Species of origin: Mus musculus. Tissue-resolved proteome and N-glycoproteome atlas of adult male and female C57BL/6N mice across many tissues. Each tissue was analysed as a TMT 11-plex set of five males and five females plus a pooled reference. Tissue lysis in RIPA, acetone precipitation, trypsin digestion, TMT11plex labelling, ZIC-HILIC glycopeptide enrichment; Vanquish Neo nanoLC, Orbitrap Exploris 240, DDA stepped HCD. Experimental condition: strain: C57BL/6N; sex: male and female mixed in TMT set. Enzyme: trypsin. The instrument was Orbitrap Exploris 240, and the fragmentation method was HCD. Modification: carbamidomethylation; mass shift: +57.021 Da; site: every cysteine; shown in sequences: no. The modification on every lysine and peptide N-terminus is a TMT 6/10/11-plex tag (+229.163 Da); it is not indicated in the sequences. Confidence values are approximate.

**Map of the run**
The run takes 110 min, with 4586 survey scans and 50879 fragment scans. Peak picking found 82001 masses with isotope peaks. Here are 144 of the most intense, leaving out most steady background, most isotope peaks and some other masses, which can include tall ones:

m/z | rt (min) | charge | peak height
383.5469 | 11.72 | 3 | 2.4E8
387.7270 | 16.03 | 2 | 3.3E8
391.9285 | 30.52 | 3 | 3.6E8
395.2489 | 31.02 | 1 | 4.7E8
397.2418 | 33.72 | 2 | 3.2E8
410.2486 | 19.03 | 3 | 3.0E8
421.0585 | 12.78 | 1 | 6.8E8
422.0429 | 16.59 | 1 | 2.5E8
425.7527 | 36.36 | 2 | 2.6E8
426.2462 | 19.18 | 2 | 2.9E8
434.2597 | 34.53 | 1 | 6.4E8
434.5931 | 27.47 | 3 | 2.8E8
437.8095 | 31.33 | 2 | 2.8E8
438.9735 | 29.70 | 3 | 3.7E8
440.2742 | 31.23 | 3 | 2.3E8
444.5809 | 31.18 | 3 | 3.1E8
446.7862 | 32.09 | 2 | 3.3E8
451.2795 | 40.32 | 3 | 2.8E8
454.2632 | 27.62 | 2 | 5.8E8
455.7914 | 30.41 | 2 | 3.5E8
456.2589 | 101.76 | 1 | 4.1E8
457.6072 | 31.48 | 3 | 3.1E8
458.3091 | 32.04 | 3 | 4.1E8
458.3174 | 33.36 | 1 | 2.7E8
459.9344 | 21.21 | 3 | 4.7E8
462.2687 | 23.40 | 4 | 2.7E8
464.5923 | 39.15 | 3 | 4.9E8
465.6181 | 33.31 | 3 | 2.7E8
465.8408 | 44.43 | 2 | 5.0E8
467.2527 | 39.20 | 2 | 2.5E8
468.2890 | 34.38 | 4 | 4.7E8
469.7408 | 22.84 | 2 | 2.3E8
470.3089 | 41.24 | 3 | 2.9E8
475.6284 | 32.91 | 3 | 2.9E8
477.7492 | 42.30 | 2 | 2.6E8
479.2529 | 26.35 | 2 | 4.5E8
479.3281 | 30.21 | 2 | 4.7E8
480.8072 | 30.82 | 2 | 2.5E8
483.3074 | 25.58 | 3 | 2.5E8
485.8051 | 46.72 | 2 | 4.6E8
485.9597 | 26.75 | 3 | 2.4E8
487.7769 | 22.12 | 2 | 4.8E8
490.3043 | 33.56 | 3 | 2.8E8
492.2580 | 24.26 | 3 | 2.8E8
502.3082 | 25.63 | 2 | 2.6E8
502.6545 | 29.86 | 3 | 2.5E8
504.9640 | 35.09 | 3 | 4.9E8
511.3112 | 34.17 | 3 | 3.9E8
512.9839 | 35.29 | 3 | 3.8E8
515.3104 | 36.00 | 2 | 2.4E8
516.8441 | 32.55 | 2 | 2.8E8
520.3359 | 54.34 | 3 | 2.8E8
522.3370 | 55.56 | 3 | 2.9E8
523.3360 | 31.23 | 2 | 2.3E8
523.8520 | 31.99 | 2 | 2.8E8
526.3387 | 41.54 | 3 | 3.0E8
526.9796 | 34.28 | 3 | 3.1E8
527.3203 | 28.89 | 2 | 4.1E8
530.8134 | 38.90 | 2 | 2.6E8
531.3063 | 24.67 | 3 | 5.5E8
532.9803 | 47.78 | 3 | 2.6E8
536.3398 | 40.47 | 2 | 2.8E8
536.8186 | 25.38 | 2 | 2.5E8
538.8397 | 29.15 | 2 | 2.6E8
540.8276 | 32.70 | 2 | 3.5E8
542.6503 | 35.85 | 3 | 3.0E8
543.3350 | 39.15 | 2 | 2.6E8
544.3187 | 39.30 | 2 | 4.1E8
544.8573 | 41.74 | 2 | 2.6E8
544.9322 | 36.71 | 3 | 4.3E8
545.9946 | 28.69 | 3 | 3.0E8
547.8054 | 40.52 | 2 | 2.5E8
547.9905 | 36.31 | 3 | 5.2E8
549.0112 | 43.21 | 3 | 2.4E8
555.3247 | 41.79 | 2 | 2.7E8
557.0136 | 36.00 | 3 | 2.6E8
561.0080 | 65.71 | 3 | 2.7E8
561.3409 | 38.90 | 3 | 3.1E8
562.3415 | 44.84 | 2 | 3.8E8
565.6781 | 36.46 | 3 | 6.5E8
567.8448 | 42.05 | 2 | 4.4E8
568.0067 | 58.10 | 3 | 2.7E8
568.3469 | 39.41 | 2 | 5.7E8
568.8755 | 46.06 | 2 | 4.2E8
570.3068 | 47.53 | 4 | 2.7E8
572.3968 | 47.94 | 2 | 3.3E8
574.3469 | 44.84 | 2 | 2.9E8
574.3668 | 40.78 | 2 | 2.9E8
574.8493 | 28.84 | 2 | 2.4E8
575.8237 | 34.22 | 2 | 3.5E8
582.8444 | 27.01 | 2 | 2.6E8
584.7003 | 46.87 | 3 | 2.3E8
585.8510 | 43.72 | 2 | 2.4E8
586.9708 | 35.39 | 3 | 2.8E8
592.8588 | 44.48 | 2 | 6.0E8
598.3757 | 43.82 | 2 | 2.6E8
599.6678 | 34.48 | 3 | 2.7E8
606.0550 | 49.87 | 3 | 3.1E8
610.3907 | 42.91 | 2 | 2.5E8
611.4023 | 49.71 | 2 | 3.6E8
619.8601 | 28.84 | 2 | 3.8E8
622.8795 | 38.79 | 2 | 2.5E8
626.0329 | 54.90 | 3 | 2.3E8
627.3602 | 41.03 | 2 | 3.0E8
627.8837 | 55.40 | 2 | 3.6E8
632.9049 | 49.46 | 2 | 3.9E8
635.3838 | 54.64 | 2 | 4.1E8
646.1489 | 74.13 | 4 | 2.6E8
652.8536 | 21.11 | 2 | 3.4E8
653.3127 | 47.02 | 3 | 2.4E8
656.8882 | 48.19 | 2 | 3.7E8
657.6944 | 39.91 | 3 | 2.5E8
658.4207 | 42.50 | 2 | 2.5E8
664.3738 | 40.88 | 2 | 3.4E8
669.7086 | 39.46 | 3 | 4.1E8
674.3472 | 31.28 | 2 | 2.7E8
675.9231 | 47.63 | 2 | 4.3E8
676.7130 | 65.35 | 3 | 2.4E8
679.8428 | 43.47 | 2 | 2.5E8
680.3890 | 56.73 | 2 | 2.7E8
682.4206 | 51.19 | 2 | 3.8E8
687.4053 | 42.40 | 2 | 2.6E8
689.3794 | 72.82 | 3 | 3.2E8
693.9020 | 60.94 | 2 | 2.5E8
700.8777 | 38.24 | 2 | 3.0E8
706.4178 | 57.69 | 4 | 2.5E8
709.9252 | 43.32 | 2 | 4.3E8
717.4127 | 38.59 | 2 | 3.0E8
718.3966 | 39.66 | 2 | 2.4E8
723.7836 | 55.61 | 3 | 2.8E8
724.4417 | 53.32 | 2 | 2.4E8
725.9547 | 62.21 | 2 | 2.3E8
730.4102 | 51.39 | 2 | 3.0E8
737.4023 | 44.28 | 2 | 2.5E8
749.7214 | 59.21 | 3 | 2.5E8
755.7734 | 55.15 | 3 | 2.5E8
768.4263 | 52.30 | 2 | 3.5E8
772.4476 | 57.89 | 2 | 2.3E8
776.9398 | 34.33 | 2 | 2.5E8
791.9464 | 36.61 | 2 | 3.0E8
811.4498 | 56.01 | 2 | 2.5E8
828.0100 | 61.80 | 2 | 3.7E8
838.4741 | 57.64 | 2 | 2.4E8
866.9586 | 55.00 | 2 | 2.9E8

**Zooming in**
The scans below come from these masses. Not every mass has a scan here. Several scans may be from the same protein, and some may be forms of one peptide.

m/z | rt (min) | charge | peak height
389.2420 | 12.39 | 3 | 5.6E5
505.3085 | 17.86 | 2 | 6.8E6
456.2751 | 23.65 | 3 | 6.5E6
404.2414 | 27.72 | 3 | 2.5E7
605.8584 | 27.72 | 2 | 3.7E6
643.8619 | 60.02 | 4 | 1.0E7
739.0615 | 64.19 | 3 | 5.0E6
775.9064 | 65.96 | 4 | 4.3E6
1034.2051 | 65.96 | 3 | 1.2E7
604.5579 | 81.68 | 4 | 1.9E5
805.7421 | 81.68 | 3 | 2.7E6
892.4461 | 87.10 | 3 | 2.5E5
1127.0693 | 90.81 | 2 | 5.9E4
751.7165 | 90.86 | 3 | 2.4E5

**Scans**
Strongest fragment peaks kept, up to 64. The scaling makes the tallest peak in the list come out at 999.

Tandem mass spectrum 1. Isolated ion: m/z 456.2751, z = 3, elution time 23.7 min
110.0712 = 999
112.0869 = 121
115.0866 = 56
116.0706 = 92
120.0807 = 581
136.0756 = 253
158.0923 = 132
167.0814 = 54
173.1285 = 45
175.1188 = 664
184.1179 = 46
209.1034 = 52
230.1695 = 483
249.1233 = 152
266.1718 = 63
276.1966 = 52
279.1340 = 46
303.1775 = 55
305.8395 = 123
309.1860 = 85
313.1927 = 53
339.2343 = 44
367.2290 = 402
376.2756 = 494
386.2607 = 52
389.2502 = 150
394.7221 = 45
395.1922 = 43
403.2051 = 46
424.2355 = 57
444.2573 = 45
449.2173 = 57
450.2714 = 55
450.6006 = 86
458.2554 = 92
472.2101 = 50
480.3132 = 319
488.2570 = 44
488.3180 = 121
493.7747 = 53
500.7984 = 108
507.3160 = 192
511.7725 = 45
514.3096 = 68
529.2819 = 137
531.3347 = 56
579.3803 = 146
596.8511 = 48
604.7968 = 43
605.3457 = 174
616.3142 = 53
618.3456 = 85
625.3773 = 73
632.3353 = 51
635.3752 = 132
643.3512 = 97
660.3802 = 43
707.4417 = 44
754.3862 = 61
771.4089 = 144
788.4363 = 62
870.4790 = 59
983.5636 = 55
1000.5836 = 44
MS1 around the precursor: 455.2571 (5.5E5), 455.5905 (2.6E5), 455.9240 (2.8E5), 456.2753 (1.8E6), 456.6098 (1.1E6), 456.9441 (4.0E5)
Possible peptides: {"HLVQESLRR": 0.99}
Protein: Urocanate hydratase (Uroc1, Q8VC12)
Labelled peaks:
* 175.1188 = y1 +R
* 531.3347 = y4 +SLR
* 266.1718 = y4++
* 660.3802 = y5 +E
* 788.4363 = y6 +Q
* 394.7221 = y6++
* 444.2573 = y7++ +V
* 1000.5836 = y8 +L
* 500.7984 = y8++
* 367.2290 = b1 +H
* 184.1179 = b1++
* 480.3132 = b2 +L
* 579.3803 = b3 +V
* 707.4417 = b4 +Q
* 596.8511 = b8++
* 158.0923 = y1-NH3
* 514.3096 = y4-NH3
* 643.3512 = y5-NH3
* 771.4089 = y6-NH3
* 870.4790 = y7-NH3
* 983.5636 = y8-NH3
* 339.2343 = a1
* 450.2714 = parent-H2O+++
* 450.6006 = parent-NH3+++
* 110.0712 = immonium H
* 112.0869 = immonium R-NH3
* 230.1695 = whole tag

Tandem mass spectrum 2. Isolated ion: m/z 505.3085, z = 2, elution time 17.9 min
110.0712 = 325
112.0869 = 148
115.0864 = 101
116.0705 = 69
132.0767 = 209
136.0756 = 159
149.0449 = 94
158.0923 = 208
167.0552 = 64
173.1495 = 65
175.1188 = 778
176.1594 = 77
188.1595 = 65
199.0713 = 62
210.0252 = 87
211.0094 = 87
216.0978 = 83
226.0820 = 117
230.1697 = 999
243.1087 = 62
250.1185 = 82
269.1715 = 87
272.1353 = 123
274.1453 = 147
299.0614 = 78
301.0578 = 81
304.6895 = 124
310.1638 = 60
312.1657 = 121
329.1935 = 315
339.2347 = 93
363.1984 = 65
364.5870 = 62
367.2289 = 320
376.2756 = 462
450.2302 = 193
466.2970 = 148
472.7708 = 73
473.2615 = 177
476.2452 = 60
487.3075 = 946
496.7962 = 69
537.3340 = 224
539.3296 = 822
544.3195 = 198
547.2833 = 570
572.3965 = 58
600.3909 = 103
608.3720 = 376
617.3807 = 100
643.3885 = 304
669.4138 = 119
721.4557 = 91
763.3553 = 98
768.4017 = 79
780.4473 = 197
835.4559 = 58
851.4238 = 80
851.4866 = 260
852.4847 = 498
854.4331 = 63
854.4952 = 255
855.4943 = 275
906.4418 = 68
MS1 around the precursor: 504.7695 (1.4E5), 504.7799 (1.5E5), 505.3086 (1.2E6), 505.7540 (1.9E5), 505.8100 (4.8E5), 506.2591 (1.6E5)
Possible peptides: {"HVAAINR": 0.98}
Protein: Urocanate hydratase (Uroc1, Q8VC12)
Labelled peaks:
* 175.1188 = y1 +R
* 544.3195 = y5
* 643.3885 = y6 +V
* 367.2289 = b1 +H
* 466.2970 = b2 +V
* 537.3340 = b3 +A
* 608.3720 = b4 +A
* 304.6895 = b4++
* 721.4557 = b5 +I
* 158.0923 = y1-NH3
* 272.1353 = y2-NH3
* 339.2347 = a1
* 496.7962 = parent-NH3++
* 110.0712 = immonium H
* 112.0869 = immonium R-NH3
* 230.1697 = whole tag

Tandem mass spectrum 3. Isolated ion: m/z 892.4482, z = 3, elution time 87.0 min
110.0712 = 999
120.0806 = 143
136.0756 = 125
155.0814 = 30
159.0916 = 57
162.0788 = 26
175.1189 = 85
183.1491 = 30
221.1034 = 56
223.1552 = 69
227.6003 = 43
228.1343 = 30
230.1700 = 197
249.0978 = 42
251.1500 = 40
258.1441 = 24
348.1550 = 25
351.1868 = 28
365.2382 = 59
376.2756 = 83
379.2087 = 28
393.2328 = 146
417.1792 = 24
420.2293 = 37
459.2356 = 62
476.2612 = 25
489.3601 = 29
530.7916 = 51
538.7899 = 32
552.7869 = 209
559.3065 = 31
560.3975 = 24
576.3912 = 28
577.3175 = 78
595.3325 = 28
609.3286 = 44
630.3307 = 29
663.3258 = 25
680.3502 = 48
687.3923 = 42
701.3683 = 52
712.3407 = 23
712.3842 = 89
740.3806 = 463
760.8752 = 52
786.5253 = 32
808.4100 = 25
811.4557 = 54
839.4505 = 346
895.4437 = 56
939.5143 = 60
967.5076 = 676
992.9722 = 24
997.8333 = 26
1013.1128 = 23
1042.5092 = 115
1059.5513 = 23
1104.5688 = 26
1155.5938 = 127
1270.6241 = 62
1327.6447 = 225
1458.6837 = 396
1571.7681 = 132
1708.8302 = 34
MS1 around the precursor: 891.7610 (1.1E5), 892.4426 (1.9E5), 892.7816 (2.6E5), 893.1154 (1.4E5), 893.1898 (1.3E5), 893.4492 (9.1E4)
Possible peptides: {"YPSYVQHIMGDIFSQGFGPFR": 0.98}
Protein: Urocanate hydratase (Uroc1, Q8VC12)
Labelled peaks:
* 175.1189 = y1 +R
* 476.2612 = y4 +GPF
* 680.3502 = y6 +GF
* 808.4100 = y7 +Q
* 895.4437 = y8 +S
* 1042.5092 = y9 +F
* 1155.5938 = y10 +I
* 1270.6241 = y11 +D
* 1327.6447 = y12 +G
* 1458.6837 = y13 +M
* 1571.7681 = y14 +I
* 1708.8302 = y15 +H
* 393.2328 = b1 +Y
* 577.3175 = b3 +PS
* 740.3806 = b4 +Y
* 839.4505 = b5 +V
* 967.5076 = b6 +Q
* 1104.5688 = b7 +H
* 552.7869 = b7++
* 609.3286 = b8++ +I
* 760.8752 = b11++ +MGD
* 459.2356 = y4-NH3
* 663.3258 = y6-NH3
* 559.3065 = b3-H2O
* 365.2382 = a1
* 712.3842 = a4
* 811.4557 = a5
* 939.5143 = a6
* 155.0814 = internal GP
* 223.1552 = internal HI-CO
* 228.1343 = internal VQ
* 251.1500 = internal HI
* 348.1550 = internal PSY
* 379.2087 = internal QHI
* 417.1792 = internal IMGD
* 712.3407 = internal PSYVQH
* 110.0712 = immonium H
* 120.0806 = immonium F
* 136.0756 = immonium Y
* 230.1700 = whole tag

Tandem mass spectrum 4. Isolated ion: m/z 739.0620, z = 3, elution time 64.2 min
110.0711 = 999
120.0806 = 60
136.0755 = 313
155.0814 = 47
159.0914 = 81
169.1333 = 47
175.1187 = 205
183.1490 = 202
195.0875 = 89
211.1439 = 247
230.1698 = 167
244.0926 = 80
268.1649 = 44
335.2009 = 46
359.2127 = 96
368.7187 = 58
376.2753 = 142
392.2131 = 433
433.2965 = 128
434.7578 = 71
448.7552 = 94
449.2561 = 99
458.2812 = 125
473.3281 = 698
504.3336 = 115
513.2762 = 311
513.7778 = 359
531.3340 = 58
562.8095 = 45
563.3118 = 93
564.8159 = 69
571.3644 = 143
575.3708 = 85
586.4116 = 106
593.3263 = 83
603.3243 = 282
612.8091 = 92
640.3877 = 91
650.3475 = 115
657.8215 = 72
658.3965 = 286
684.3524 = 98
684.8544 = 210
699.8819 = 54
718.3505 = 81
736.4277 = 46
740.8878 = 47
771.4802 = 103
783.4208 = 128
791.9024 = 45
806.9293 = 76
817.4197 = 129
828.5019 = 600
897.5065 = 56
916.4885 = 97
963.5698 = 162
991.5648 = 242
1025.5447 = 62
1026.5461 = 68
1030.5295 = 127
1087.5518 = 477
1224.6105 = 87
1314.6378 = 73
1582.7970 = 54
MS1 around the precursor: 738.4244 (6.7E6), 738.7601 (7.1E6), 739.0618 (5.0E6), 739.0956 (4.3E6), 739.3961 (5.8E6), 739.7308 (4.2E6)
Possible peptides: {"EVLSLGYHGNVVDLWER": 0.99}
Protein: Urocanate hydratase (Uroc1, Q8VC12)
Labelled peaks:
* 175.1187 = y1 +R
* 603.3243 = y4 +LWE
* 718.3505 = y5 +D
* 817.4197 = y6 +V
* 916.4885 = y7 +V
* 1030.5295 = y8 +N
* 1087.5518 = y9 +G
* 1224.6105 = y10 +H
* 612.8091 = y10++
* 359.2127 = b1 +E
* 458.2812 = b2 +V
* 571.3644 = b3 +L
* 658.3965 = b4 +S
* 771.4802 = b5 +L
* 828.5019 = b6 +G
* 991.5648 = b7 +Y
* 564.8159 = b8++ +H
* 593.3263 = b9++ +G
* 650.3475 = b10++ +N
* 699.8819 = b11++ +V
* 806.9293 = b13++ +VD
* 640.3877 = b4-H2O
* 963.5698 = a7
* 195.0875 = internal HG
* 110.0711 = immonium H
* 136.0755 = immonium Y
* 159.0914 = immonium W
* 230.1698 = whole tag
Probable second peptide in the scan: ITSHDIEVQDFLIPK (3+, m/z 738.42): y1 376.2753, y2 473.3281, b3 531.3340, y3 586.4116, b5 783.4208, b7 1025.5447

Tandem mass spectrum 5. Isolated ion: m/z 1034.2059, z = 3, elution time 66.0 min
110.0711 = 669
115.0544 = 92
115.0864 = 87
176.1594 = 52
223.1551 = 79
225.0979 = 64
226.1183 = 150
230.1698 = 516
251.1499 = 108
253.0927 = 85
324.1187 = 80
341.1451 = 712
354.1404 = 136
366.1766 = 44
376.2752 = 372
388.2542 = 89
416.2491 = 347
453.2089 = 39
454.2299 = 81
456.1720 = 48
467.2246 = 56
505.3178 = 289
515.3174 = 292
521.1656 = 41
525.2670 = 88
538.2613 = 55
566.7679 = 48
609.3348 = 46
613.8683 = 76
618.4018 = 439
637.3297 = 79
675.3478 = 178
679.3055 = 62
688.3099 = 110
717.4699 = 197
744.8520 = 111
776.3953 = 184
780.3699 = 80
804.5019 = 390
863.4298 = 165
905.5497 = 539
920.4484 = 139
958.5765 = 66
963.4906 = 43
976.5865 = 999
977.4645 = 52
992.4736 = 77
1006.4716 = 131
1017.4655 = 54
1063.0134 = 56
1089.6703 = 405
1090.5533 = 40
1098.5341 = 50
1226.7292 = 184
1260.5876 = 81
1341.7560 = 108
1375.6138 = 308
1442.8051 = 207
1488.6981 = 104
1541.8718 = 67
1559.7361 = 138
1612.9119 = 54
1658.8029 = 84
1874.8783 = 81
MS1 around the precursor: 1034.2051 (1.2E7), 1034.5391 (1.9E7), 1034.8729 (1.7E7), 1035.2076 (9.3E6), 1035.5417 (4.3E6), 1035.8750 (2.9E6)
Possible peptides: {"WVCTSGDPQDLAVTDHLATSVLEK": 0.99}
Protein: Urocanate hydratase (Uroc1, Q8VC12)
Labelled peaks:
* 376.2752 = y1 +K
* 505.3178 = y2 +E
* 618.4018 = y3 +L
* 717.4699 = y4 +V
* 804.5019 = y5 +S
* 905.5497 = y6 +T
* 976.5865 = y7 +A
* 1089.6703 = y8 +L
* 1226.7292 = y9 +H
* 613.8683 = y9++
* 1341.7560 = y10 +D
* 1442.8051 = y11 +T
* 1541.8718 = y12 +V
* 1612.9119 = y13 +A
* 416.2491 = b1 +W
* 515.3174 = b2 +V
* 675.3478 = b3 +C
* 776.3953 = b4 +T
* 863.4298 = b5 +S
* 920.4484 = b6 +G
* 1260.5876 = b9 +DPQ
* 1375.6138 = b10 +D
* 1488.6981 = b11 +L
* 1559.7361 = b12 +A
* 1658.8029 = b13 +V
* 1874.8783 = b15 +TD
* 1006.4716 = b16++ +H
* 1063.0134 = b17++ +L
* 1098.5341 = b18++ +A
* 958.5765 = y7-H2O
* 1017.4655 = b7-H2O
* 388.2542 = a1
* 223.1551 = internal HL-CO
* 225.0979 = internal DH-CO
* 226.1183 = internal PQ
* 251.1499 = internal HL
* 253.0927 = internal DH
* 341.1451 = internal DPQ
* 354.1404 = internal TDH
* 366.1766 = internal DHL
* 453.2089 = internal VTDH
* 454.2299 = internal PQDL
* 456.1720 = internal DPQD
* 467.2246 = internal TDHL
* 525.2670 = internal PQDLA
* 110.0711 = immonium H
* 230.1698 = whole tag

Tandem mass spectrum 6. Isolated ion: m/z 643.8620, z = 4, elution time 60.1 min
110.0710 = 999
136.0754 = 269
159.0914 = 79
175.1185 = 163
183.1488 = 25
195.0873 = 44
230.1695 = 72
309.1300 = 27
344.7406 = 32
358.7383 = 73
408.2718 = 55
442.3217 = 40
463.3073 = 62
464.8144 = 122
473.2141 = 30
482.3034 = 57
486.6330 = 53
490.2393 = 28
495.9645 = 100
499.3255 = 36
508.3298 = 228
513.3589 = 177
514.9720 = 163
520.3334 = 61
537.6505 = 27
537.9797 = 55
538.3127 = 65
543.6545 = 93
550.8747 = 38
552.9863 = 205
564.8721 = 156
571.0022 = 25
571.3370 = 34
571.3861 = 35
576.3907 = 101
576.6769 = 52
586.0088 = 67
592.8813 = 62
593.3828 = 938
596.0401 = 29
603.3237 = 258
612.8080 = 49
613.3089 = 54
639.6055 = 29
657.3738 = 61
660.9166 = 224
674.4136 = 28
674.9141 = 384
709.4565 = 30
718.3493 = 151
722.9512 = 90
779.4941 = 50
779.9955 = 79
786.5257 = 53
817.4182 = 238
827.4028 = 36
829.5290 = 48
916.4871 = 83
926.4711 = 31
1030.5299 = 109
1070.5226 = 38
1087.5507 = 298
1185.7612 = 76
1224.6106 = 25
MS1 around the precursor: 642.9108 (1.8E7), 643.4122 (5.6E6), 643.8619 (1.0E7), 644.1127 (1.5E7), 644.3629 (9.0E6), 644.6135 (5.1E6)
Against scan 4, the neutral mass is about 357.25 Da heavier. The peaks in common include scan 4's y4, y5, y6, y7, y8, y9, y10 and y10++. Moved by the same mass: scan 4's b6 to 1185.7612 (b7 here).
Possible peptides: {"KEVLSLGYHGNVVDLWER": 0.99}
Protein: Urocanate hydratase (Uroc1, Q8VC12)
Labelled peaks:
* 175.1185 = y1 +R
* 490.2393 = y3 +WE
* 603.3237 = y4 +L
* 718.3493 = y5 +D
* 817.4182 = y6 +V
* 916.4871 = y7 +V
* 1030.5299 = y8 +N
* 1087.5507 = y9 +G
* 1224.6106 = y10 +H
* 612.8080 = y10++
* 358.7383 = b2++ +KE
* 408.2718 = b3++ +V
* 464.8144 = b4++ +L
* 508.3298 = b5++ +S
* 564.8721 = b6++ +L
* 1185.7612 = b7 +G
* 593.3828 = b7++
* 674.9141 = b8++ +Y
* 495.9645 = b9+++ +H
* 514.9720 = b10+++ +G
* 552.9863 = b11+++ +N
* 586.0088 = b12+++ +V
* 657.3738 = b14+++ +VD
* 473.2141 = y3-NH3
* 1070.5226 = y9-NH3
* 499.3255 = b5-H2O++
* 639.6055 = parent-NH3++++
* 195.0873 = internal HG
* 309.1300 = internal HGN
* 110.0710 = immonium H
* 136.0754 = immonium Y
* 159.0914 = immonium W
* 230.1695 = whole tag
* 613.3089 = y10++ M+1

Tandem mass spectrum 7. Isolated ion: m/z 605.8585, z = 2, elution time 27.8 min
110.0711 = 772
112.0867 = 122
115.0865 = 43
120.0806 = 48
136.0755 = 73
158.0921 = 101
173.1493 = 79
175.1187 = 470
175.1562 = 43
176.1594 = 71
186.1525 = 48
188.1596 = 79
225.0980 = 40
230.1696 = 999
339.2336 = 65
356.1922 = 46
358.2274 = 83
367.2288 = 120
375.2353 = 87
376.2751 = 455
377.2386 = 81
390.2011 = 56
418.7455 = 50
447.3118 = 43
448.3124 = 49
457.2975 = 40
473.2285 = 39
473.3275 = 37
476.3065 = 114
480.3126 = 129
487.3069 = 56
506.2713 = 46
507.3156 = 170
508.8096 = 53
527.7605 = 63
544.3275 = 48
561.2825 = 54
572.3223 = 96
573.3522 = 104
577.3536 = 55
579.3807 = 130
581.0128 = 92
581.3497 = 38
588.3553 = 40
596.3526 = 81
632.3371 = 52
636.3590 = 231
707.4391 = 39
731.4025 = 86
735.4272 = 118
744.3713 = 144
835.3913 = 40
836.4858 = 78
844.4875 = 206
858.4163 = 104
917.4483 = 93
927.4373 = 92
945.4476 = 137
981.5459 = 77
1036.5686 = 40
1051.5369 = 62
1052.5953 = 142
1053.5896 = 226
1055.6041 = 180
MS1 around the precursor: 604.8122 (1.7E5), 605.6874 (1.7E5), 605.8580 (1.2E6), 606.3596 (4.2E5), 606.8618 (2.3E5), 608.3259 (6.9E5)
Compared with scan 1, the neutral mass is about 156.10 Da lighter. Shared peaks include that scan's b1, b2, b3, b4 and y1. Shifted by that mass: that scan's y4 to 375.2353 (y3 here), y6 to 632.3371 (y5 here), y8 to 844.4875 (y7 here).
Possible peptides: {"HLVQESLR": 0.99}
Protein: Urocanate hydratase (Uroc1, Q8VC12)
Labelled peaks:
* 175.1187 = y1 +R
* 375.2353 = y3 +SL
* 632.3371 = y5 +QE
* 731.4025 = y6 +V
* 844.4875 = y7 +L
* 367.2288 = b1 +H
* 480.3126 = b2 +L
* 579.3807 = b3 +V
* 707.4391 = b4 +Q
* 836.4858 = b5 +E
* 418.7455 = b5++
* 158.0921 = y1-NH3
* 339.2336 = a1
* 110.0711 = immonium H
* 112.0867 = immonium R-NH3
* 230.1696 = whole tag

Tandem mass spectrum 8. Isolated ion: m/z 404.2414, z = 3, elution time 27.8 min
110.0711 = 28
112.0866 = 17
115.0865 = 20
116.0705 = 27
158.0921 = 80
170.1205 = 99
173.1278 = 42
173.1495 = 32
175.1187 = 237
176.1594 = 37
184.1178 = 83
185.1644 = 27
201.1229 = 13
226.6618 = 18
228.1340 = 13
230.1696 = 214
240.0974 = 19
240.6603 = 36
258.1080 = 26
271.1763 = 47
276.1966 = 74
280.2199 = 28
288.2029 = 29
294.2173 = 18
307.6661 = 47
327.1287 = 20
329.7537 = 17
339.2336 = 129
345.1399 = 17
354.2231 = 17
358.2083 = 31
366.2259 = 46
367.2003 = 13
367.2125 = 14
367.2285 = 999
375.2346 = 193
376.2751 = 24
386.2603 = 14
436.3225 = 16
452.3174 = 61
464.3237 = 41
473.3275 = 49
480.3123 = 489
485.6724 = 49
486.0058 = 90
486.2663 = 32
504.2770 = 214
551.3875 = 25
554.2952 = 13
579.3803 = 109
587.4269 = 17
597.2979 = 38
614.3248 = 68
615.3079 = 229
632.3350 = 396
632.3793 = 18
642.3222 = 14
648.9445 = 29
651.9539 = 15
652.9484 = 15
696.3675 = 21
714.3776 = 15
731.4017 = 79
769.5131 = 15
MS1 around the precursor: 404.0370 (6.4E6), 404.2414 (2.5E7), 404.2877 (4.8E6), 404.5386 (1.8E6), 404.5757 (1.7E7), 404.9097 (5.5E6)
The same neutral mass as scan 7, in a different charge state and at about the same time. The peaks in common include that scan's b1, b2, b3, y1, y3, y5 and y6.
Possible peptides: {"HLVQESLR": 0.99}
Protein: Urocanate hydratase (Uroc1, Q8VC12)
Labelled peaks:
* 175.1187 = y1 +R
* 288.2029 = y2 +L
* 375.2346 = y3 +S
* 504.2770 = y4 +E
* 632.3350 = y5 +Q
* 731.4017 = y6 +V
* 367.2285 = b1 +H
* 184.1178 = b1++
* 480.3123 = b2 +L
* 240.6603 = b2++
* 579.3803 = b3 +V
* 354.2231 = b4++ +Q
* 158.0921 = y1-NH3
* 271.1763 = y2-NH3
* 358.2083 = y3-NH3
* 486.2663 = y4-H2O
* 614.3248 = y5-H2O
* 615.3079 = y5-NH3
* 307.6661 = y5-H2O++
* 714.3776 = y6-NH3
* 339.2336 = a1
* 452.3174 = a2
* 551.3875 = a3
* 173.1278 = internal SL-CO
* 201.1229 = internal SL
* 228.1340 = internal VQ
* 240.0974 = internal QE-H2O
* 258.1080 = internal QE
* 327.1287 = internal QES-H2O
* 345.1399 = internal QES
* 110.0711 = immonium H
* 112.0866 = immonium R-NH3
* 230.1696 = whole tag

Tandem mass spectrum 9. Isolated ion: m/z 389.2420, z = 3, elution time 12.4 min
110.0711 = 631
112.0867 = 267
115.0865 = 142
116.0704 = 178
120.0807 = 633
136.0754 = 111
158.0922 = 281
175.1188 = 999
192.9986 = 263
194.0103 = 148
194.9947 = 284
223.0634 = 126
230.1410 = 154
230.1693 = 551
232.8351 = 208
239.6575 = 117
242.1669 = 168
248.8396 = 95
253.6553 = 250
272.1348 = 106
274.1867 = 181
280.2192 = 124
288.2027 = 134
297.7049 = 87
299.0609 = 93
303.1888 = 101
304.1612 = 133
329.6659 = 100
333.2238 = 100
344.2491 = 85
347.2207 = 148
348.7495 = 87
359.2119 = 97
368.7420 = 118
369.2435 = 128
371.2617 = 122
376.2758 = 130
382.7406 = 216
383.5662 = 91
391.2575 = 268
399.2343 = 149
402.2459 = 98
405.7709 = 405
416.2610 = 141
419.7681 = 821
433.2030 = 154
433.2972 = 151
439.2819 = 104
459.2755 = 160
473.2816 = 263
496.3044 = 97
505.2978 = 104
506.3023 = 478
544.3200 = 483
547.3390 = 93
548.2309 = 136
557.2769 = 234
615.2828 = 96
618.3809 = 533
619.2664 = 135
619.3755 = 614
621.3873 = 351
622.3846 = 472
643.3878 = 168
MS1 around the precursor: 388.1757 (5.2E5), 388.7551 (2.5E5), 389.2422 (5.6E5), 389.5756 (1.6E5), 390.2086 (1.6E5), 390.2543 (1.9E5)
Against scan 2, the neutral mass is about 156.10 Da heavier. The peaks in common include that scan's y1, y5 and y6. Moved by the same mass, divided by the ion's charge: that scan's b4++ to 382.7406 (b5++ here).
Possible peptides: {"RHVAAINR": 0.99}
Protein: Urocanate hydratase (Uroc1, Q8VC12)
Labelled peaks:
* 175.1188 = y1 +R
* 402.2459 = y3 +IN
* 473.2816 = y4 +A
* 544.3200 = y5 +A
* 643.3878 = y6 +V
* 347.2207 = b4++
* 382.7406 = b5++ +A
* 439.2819 = b6++ +I
* 496.3044 = b7++ +N
* 158.0922 = y1-NH3
* 272.1348 = y2-NH3
* 506.3023 = b2-NH3
* 253.6553 = b2-NH3++
* 303.1888 = b3-NH3++
* 383.5662 = parent-NH3+++
* 110.0711 = immonium H
* 112.0867 = immonium R-NH3
* 230.1693 = whole tag

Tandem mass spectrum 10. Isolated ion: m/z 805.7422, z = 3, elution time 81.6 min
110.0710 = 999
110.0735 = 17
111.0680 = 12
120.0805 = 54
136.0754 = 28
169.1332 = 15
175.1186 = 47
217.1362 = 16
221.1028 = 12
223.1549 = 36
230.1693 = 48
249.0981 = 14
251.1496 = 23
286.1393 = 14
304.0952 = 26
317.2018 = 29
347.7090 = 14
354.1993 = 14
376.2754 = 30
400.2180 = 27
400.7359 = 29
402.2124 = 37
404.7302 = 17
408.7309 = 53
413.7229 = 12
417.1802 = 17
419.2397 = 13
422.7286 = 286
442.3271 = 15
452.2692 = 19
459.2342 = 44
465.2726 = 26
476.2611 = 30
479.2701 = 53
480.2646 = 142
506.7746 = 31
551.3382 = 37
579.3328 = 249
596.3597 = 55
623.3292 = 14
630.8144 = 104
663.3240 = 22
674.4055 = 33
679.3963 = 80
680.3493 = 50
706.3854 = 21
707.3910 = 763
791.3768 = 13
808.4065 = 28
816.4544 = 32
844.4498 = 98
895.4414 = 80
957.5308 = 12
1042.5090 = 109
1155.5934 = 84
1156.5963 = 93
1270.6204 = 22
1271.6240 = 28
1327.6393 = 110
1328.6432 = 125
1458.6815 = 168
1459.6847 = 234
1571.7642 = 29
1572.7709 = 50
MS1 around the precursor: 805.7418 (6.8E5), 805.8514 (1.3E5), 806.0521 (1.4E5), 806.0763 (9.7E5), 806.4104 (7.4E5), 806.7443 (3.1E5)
Against scan 3, the neutral mass is about 260.12 Da lighter. Shared peaks include scan 3's y7, y8, y9, y10, y11, y12, y13 and y14. Moved by the same mass: that scan's b3 to 317.2018 (b1 here), b4 to 480.2646 (b2 here), b5 to 579.3328 (b3 here), b6 to 707.3910 (b4 here), b7 to 844.4498 (b5 here).
Possible peptides: {"SYVQHIMGDIFSQGFGPFR": 0.99}
Protein: Urocanate hydratase (Uroc1, Q8VC12)
Labelled peaks:
* 175.1186 = y1 +R
* 419.2397 = y3 +PF
* 476.2611 = y4 +G
* 623.3292 = y5 +F
* 680.3493 = y6 +G
* 808.4065 = y7 +Q
* 895.4414 = y8 +S
* 1042.5090 = y9 +F
* 1155.5934 = y10 +I
* 1270.6204 = y11 +D
* 1327.6393 = y12 +G
* 1458.6815 = y13 +M
* 1571.7642 = y14 +I
* 317.2018 = b1 +S
* 480.2646 = b2 +Y
* 579.3328 = b3 +V
* 707.3910 = b4 +Q
* 844.4498 = b5 +H
* 422.7286 = b5++
* 957.5308 = b6 +I
* 479.2701 = b6++
* 630.8144 = b9++ +MGD
* 402.2124 = y3-NH3
* 459.2342 = y4-NH3
* 663.3240 = y6-NH3
* 791.3768 = y7-NH3
* 413.7229 = b5-H2O++
* 452.2692 = a2
* 551.3382 = a3
* 679.3963 = a4
* 816.4544 = a5
* 223.1549 = internal HI-CO
* 251.1496 = internal HI
* 286.1393 = internal GDI
* 304.0952 = internal MGD
* 417.1802 = internal IMGD
* 110.0710 = immonium H
* 120.0805 = immonium F
* 136.0754 = immonium Y
* 230.1693 = whole tag
* 1156.5963 = y10 M+1
* 1271.6240 = y11 M+1
* 1328.6432 = y12 M+1
* 1459.6847 = y13 M+1
* 1572.7709 = y14 M+1

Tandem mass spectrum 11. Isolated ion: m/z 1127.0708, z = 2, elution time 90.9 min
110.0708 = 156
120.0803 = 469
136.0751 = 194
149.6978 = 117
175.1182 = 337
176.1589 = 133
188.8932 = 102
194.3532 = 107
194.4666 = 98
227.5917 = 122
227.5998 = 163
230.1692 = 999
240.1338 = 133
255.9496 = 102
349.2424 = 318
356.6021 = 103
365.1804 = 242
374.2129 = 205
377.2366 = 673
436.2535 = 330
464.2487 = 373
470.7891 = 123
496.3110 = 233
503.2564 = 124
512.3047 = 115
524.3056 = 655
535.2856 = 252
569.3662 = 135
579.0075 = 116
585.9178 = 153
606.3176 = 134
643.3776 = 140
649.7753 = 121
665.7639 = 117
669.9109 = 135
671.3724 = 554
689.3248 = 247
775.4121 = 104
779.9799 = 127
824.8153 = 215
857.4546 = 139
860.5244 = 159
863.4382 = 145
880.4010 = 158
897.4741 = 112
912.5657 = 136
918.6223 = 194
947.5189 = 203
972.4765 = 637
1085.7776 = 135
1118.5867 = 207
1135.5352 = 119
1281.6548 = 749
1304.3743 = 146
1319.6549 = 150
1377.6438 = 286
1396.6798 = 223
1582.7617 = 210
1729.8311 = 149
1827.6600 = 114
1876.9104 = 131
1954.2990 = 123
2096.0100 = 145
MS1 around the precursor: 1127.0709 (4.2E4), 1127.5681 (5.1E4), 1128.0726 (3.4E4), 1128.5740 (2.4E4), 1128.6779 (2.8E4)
Possible peptides: {"FFFWDYGNAFLLEAQR": 0.99}
Protein: Urocanate hydratase (Uroc1, Q8VC12)
Labelled peaks:
* 175.1182 = y1 +R
* 374.2129 = y3 +AQ
* 503.2564 = y4 +E
* 947.5189 = y8
* 1118.5867 = y10 +GN
* 1281.6548 = y11 +Y
* 1396.6798 = y12 +D
* 1582.7617 = y13 +W
* 1729.8311 = y14 +F
* 1876.9104 = y15 +F
* 377.2366 = b1 +F
* 524.3056 = b2 +F
* 671.3724 = b3 +F
* 857.4546 = b4 +W
* 972.4765 = b5 +D
* 1135.5352 = b6 +Y
* 1377.6438 = b9 +GNA
* 349.2424 = a1
* 496.3110 = a2
* 643.3776 = a3
* 120.0803 = immonium F
* 136.0751 = immonium Y
* 230.1692 = whole tag

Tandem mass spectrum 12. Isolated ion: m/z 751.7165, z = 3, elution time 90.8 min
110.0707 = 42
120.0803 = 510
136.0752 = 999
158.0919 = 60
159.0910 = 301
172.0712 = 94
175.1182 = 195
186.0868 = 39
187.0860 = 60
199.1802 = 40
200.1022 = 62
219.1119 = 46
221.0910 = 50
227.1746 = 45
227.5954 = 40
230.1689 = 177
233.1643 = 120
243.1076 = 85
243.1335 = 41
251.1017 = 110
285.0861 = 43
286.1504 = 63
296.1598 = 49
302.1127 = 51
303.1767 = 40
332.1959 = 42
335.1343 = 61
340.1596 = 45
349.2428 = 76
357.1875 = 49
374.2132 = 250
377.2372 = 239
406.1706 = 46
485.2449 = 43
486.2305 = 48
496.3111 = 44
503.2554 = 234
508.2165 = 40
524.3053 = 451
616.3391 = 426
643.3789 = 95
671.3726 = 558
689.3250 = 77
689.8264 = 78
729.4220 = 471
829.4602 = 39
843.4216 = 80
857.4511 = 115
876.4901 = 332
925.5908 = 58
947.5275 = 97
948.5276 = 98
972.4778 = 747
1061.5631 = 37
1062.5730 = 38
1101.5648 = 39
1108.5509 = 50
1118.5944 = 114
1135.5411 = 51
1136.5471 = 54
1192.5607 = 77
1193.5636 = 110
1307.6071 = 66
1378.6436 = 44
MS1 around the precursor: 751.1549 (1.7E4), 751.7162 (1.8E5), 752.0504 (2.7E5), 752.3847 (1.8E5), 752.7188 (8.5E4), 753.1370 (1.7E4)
Same neutral mass as scan 11, in a different charge state and at about the same time. The peaks in common include that scan's b4, b5, b6, y1, y3, y4, y8 and y10.
Possible peptides: {"FFFWDYGNAFLLEAQR": 0.99}
Protein: Urocanate hydratase (Uroc1, Q8VC12)
Labelled peaks:
* 175.1182 = y1 +R
* 303.1767 = y2 +Q
* 374.2132 = y3 +A
* 503.2554 = y4 +E
* 616.3391 = y5 +L
* 729.4220 = y6 +L
* 876.4901 = y7 +F
* 947.5275 = y8 +A
* 1061.5631 = y9 +N
* 1118.5944 = y10 +G
* 377.2372 = b1 +F
* 524.3053 = b2 +F
* 671.3726 = b3 +F
* 857.4511 = b4 +W
* 972.4778 = b5 +D
* 1135.5411 = b6 +Y
* 1192.5607 = b7 +G
* 158.0919 = y1-NH3
* 286.1504 = y2-NH3
* 357.1875 = y3-NH3
* 485.2449 = y4-H2O
* 486.2305 = y4-NH3
* 1101.5648 = y10-NH3
* 349.2428 = a1
* 496.3111 = a2
* 643.3789 = a3
* 829.4602 = a4
* 172.0712 = internal GN
* 186.0868 = internal NA
* 199.1802 = internal LL-CO
* 200.1022 = internal AQ
* 219.1119 = internal AF
* 221.0910 = internal YG
* 227.1746 = internal LL
* 243.1076 = internal GNA
* 243.1335 = internal LE
* 302.1127 = internal WD
* 332.1959 = internal AFL
* 335.1343 = internal YGN
* 406.1706 = internal YGNA
* 120.0803 = immonium F
* 136.0752 = immonium Y
* 159.0910 = immonium W
* 230.1689 = whole tag
* 948.5276 = y8 M+1
* 1062.5730 = y9 M+1
* 1136.5471 = b6 M+1
* 1193.5636 = b7 M+1

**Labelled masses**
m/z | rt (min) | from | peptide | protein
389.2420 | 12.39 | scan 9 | RHVAAINR | Uroc1
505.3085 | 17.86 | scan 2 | HVAAINR | Uroc1
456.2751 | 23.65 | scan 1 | HLVQESLRR | Uroc1
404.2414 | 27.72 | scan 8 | HLVQESLR | Uroc1
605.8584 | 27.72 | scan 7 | HLVQESLR | Uroc1
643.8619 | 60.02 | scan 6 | KEVLSLGYHGNVVDLWER | Uroc1
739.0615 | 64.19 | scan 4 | EVLSLGYHGNVVDLWER | Uroc1
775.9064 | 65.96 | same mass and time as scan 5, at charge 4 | WVCTSGDPQDLAVTDHLATSVLEK | Uroc1
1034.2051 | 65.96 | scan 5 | WVCTSGDPQDLAVTDHLATSVLEK | Uroc1
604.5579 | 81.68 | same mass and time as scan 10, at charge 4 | SYVQHIMGDIFSQGFGPFR | Uroc1
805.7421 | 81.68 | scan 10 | SYVQHIMGDIFSQGFGPFR | Uroc1
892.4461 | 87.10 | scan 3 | YPSYVQHIMGDIFSQGFGPFR | Uroc1
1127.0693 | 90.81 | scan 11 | FFFWDYGNAFLLEAQR | Uroc1
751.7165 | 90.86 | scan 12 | FFFWDYGNAFLLEAQR | Uroc1

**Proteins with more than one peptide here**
- Scans 1, 2, 3, 4, 5, 6, 7, 8, 9, 10, 11 and 12: 10 peptides of Urocanate hydratase (Uroc1, Q8VC12). These scans cover residues 307-324, 377-392, 398-413 and 430-474 of its 676 residues.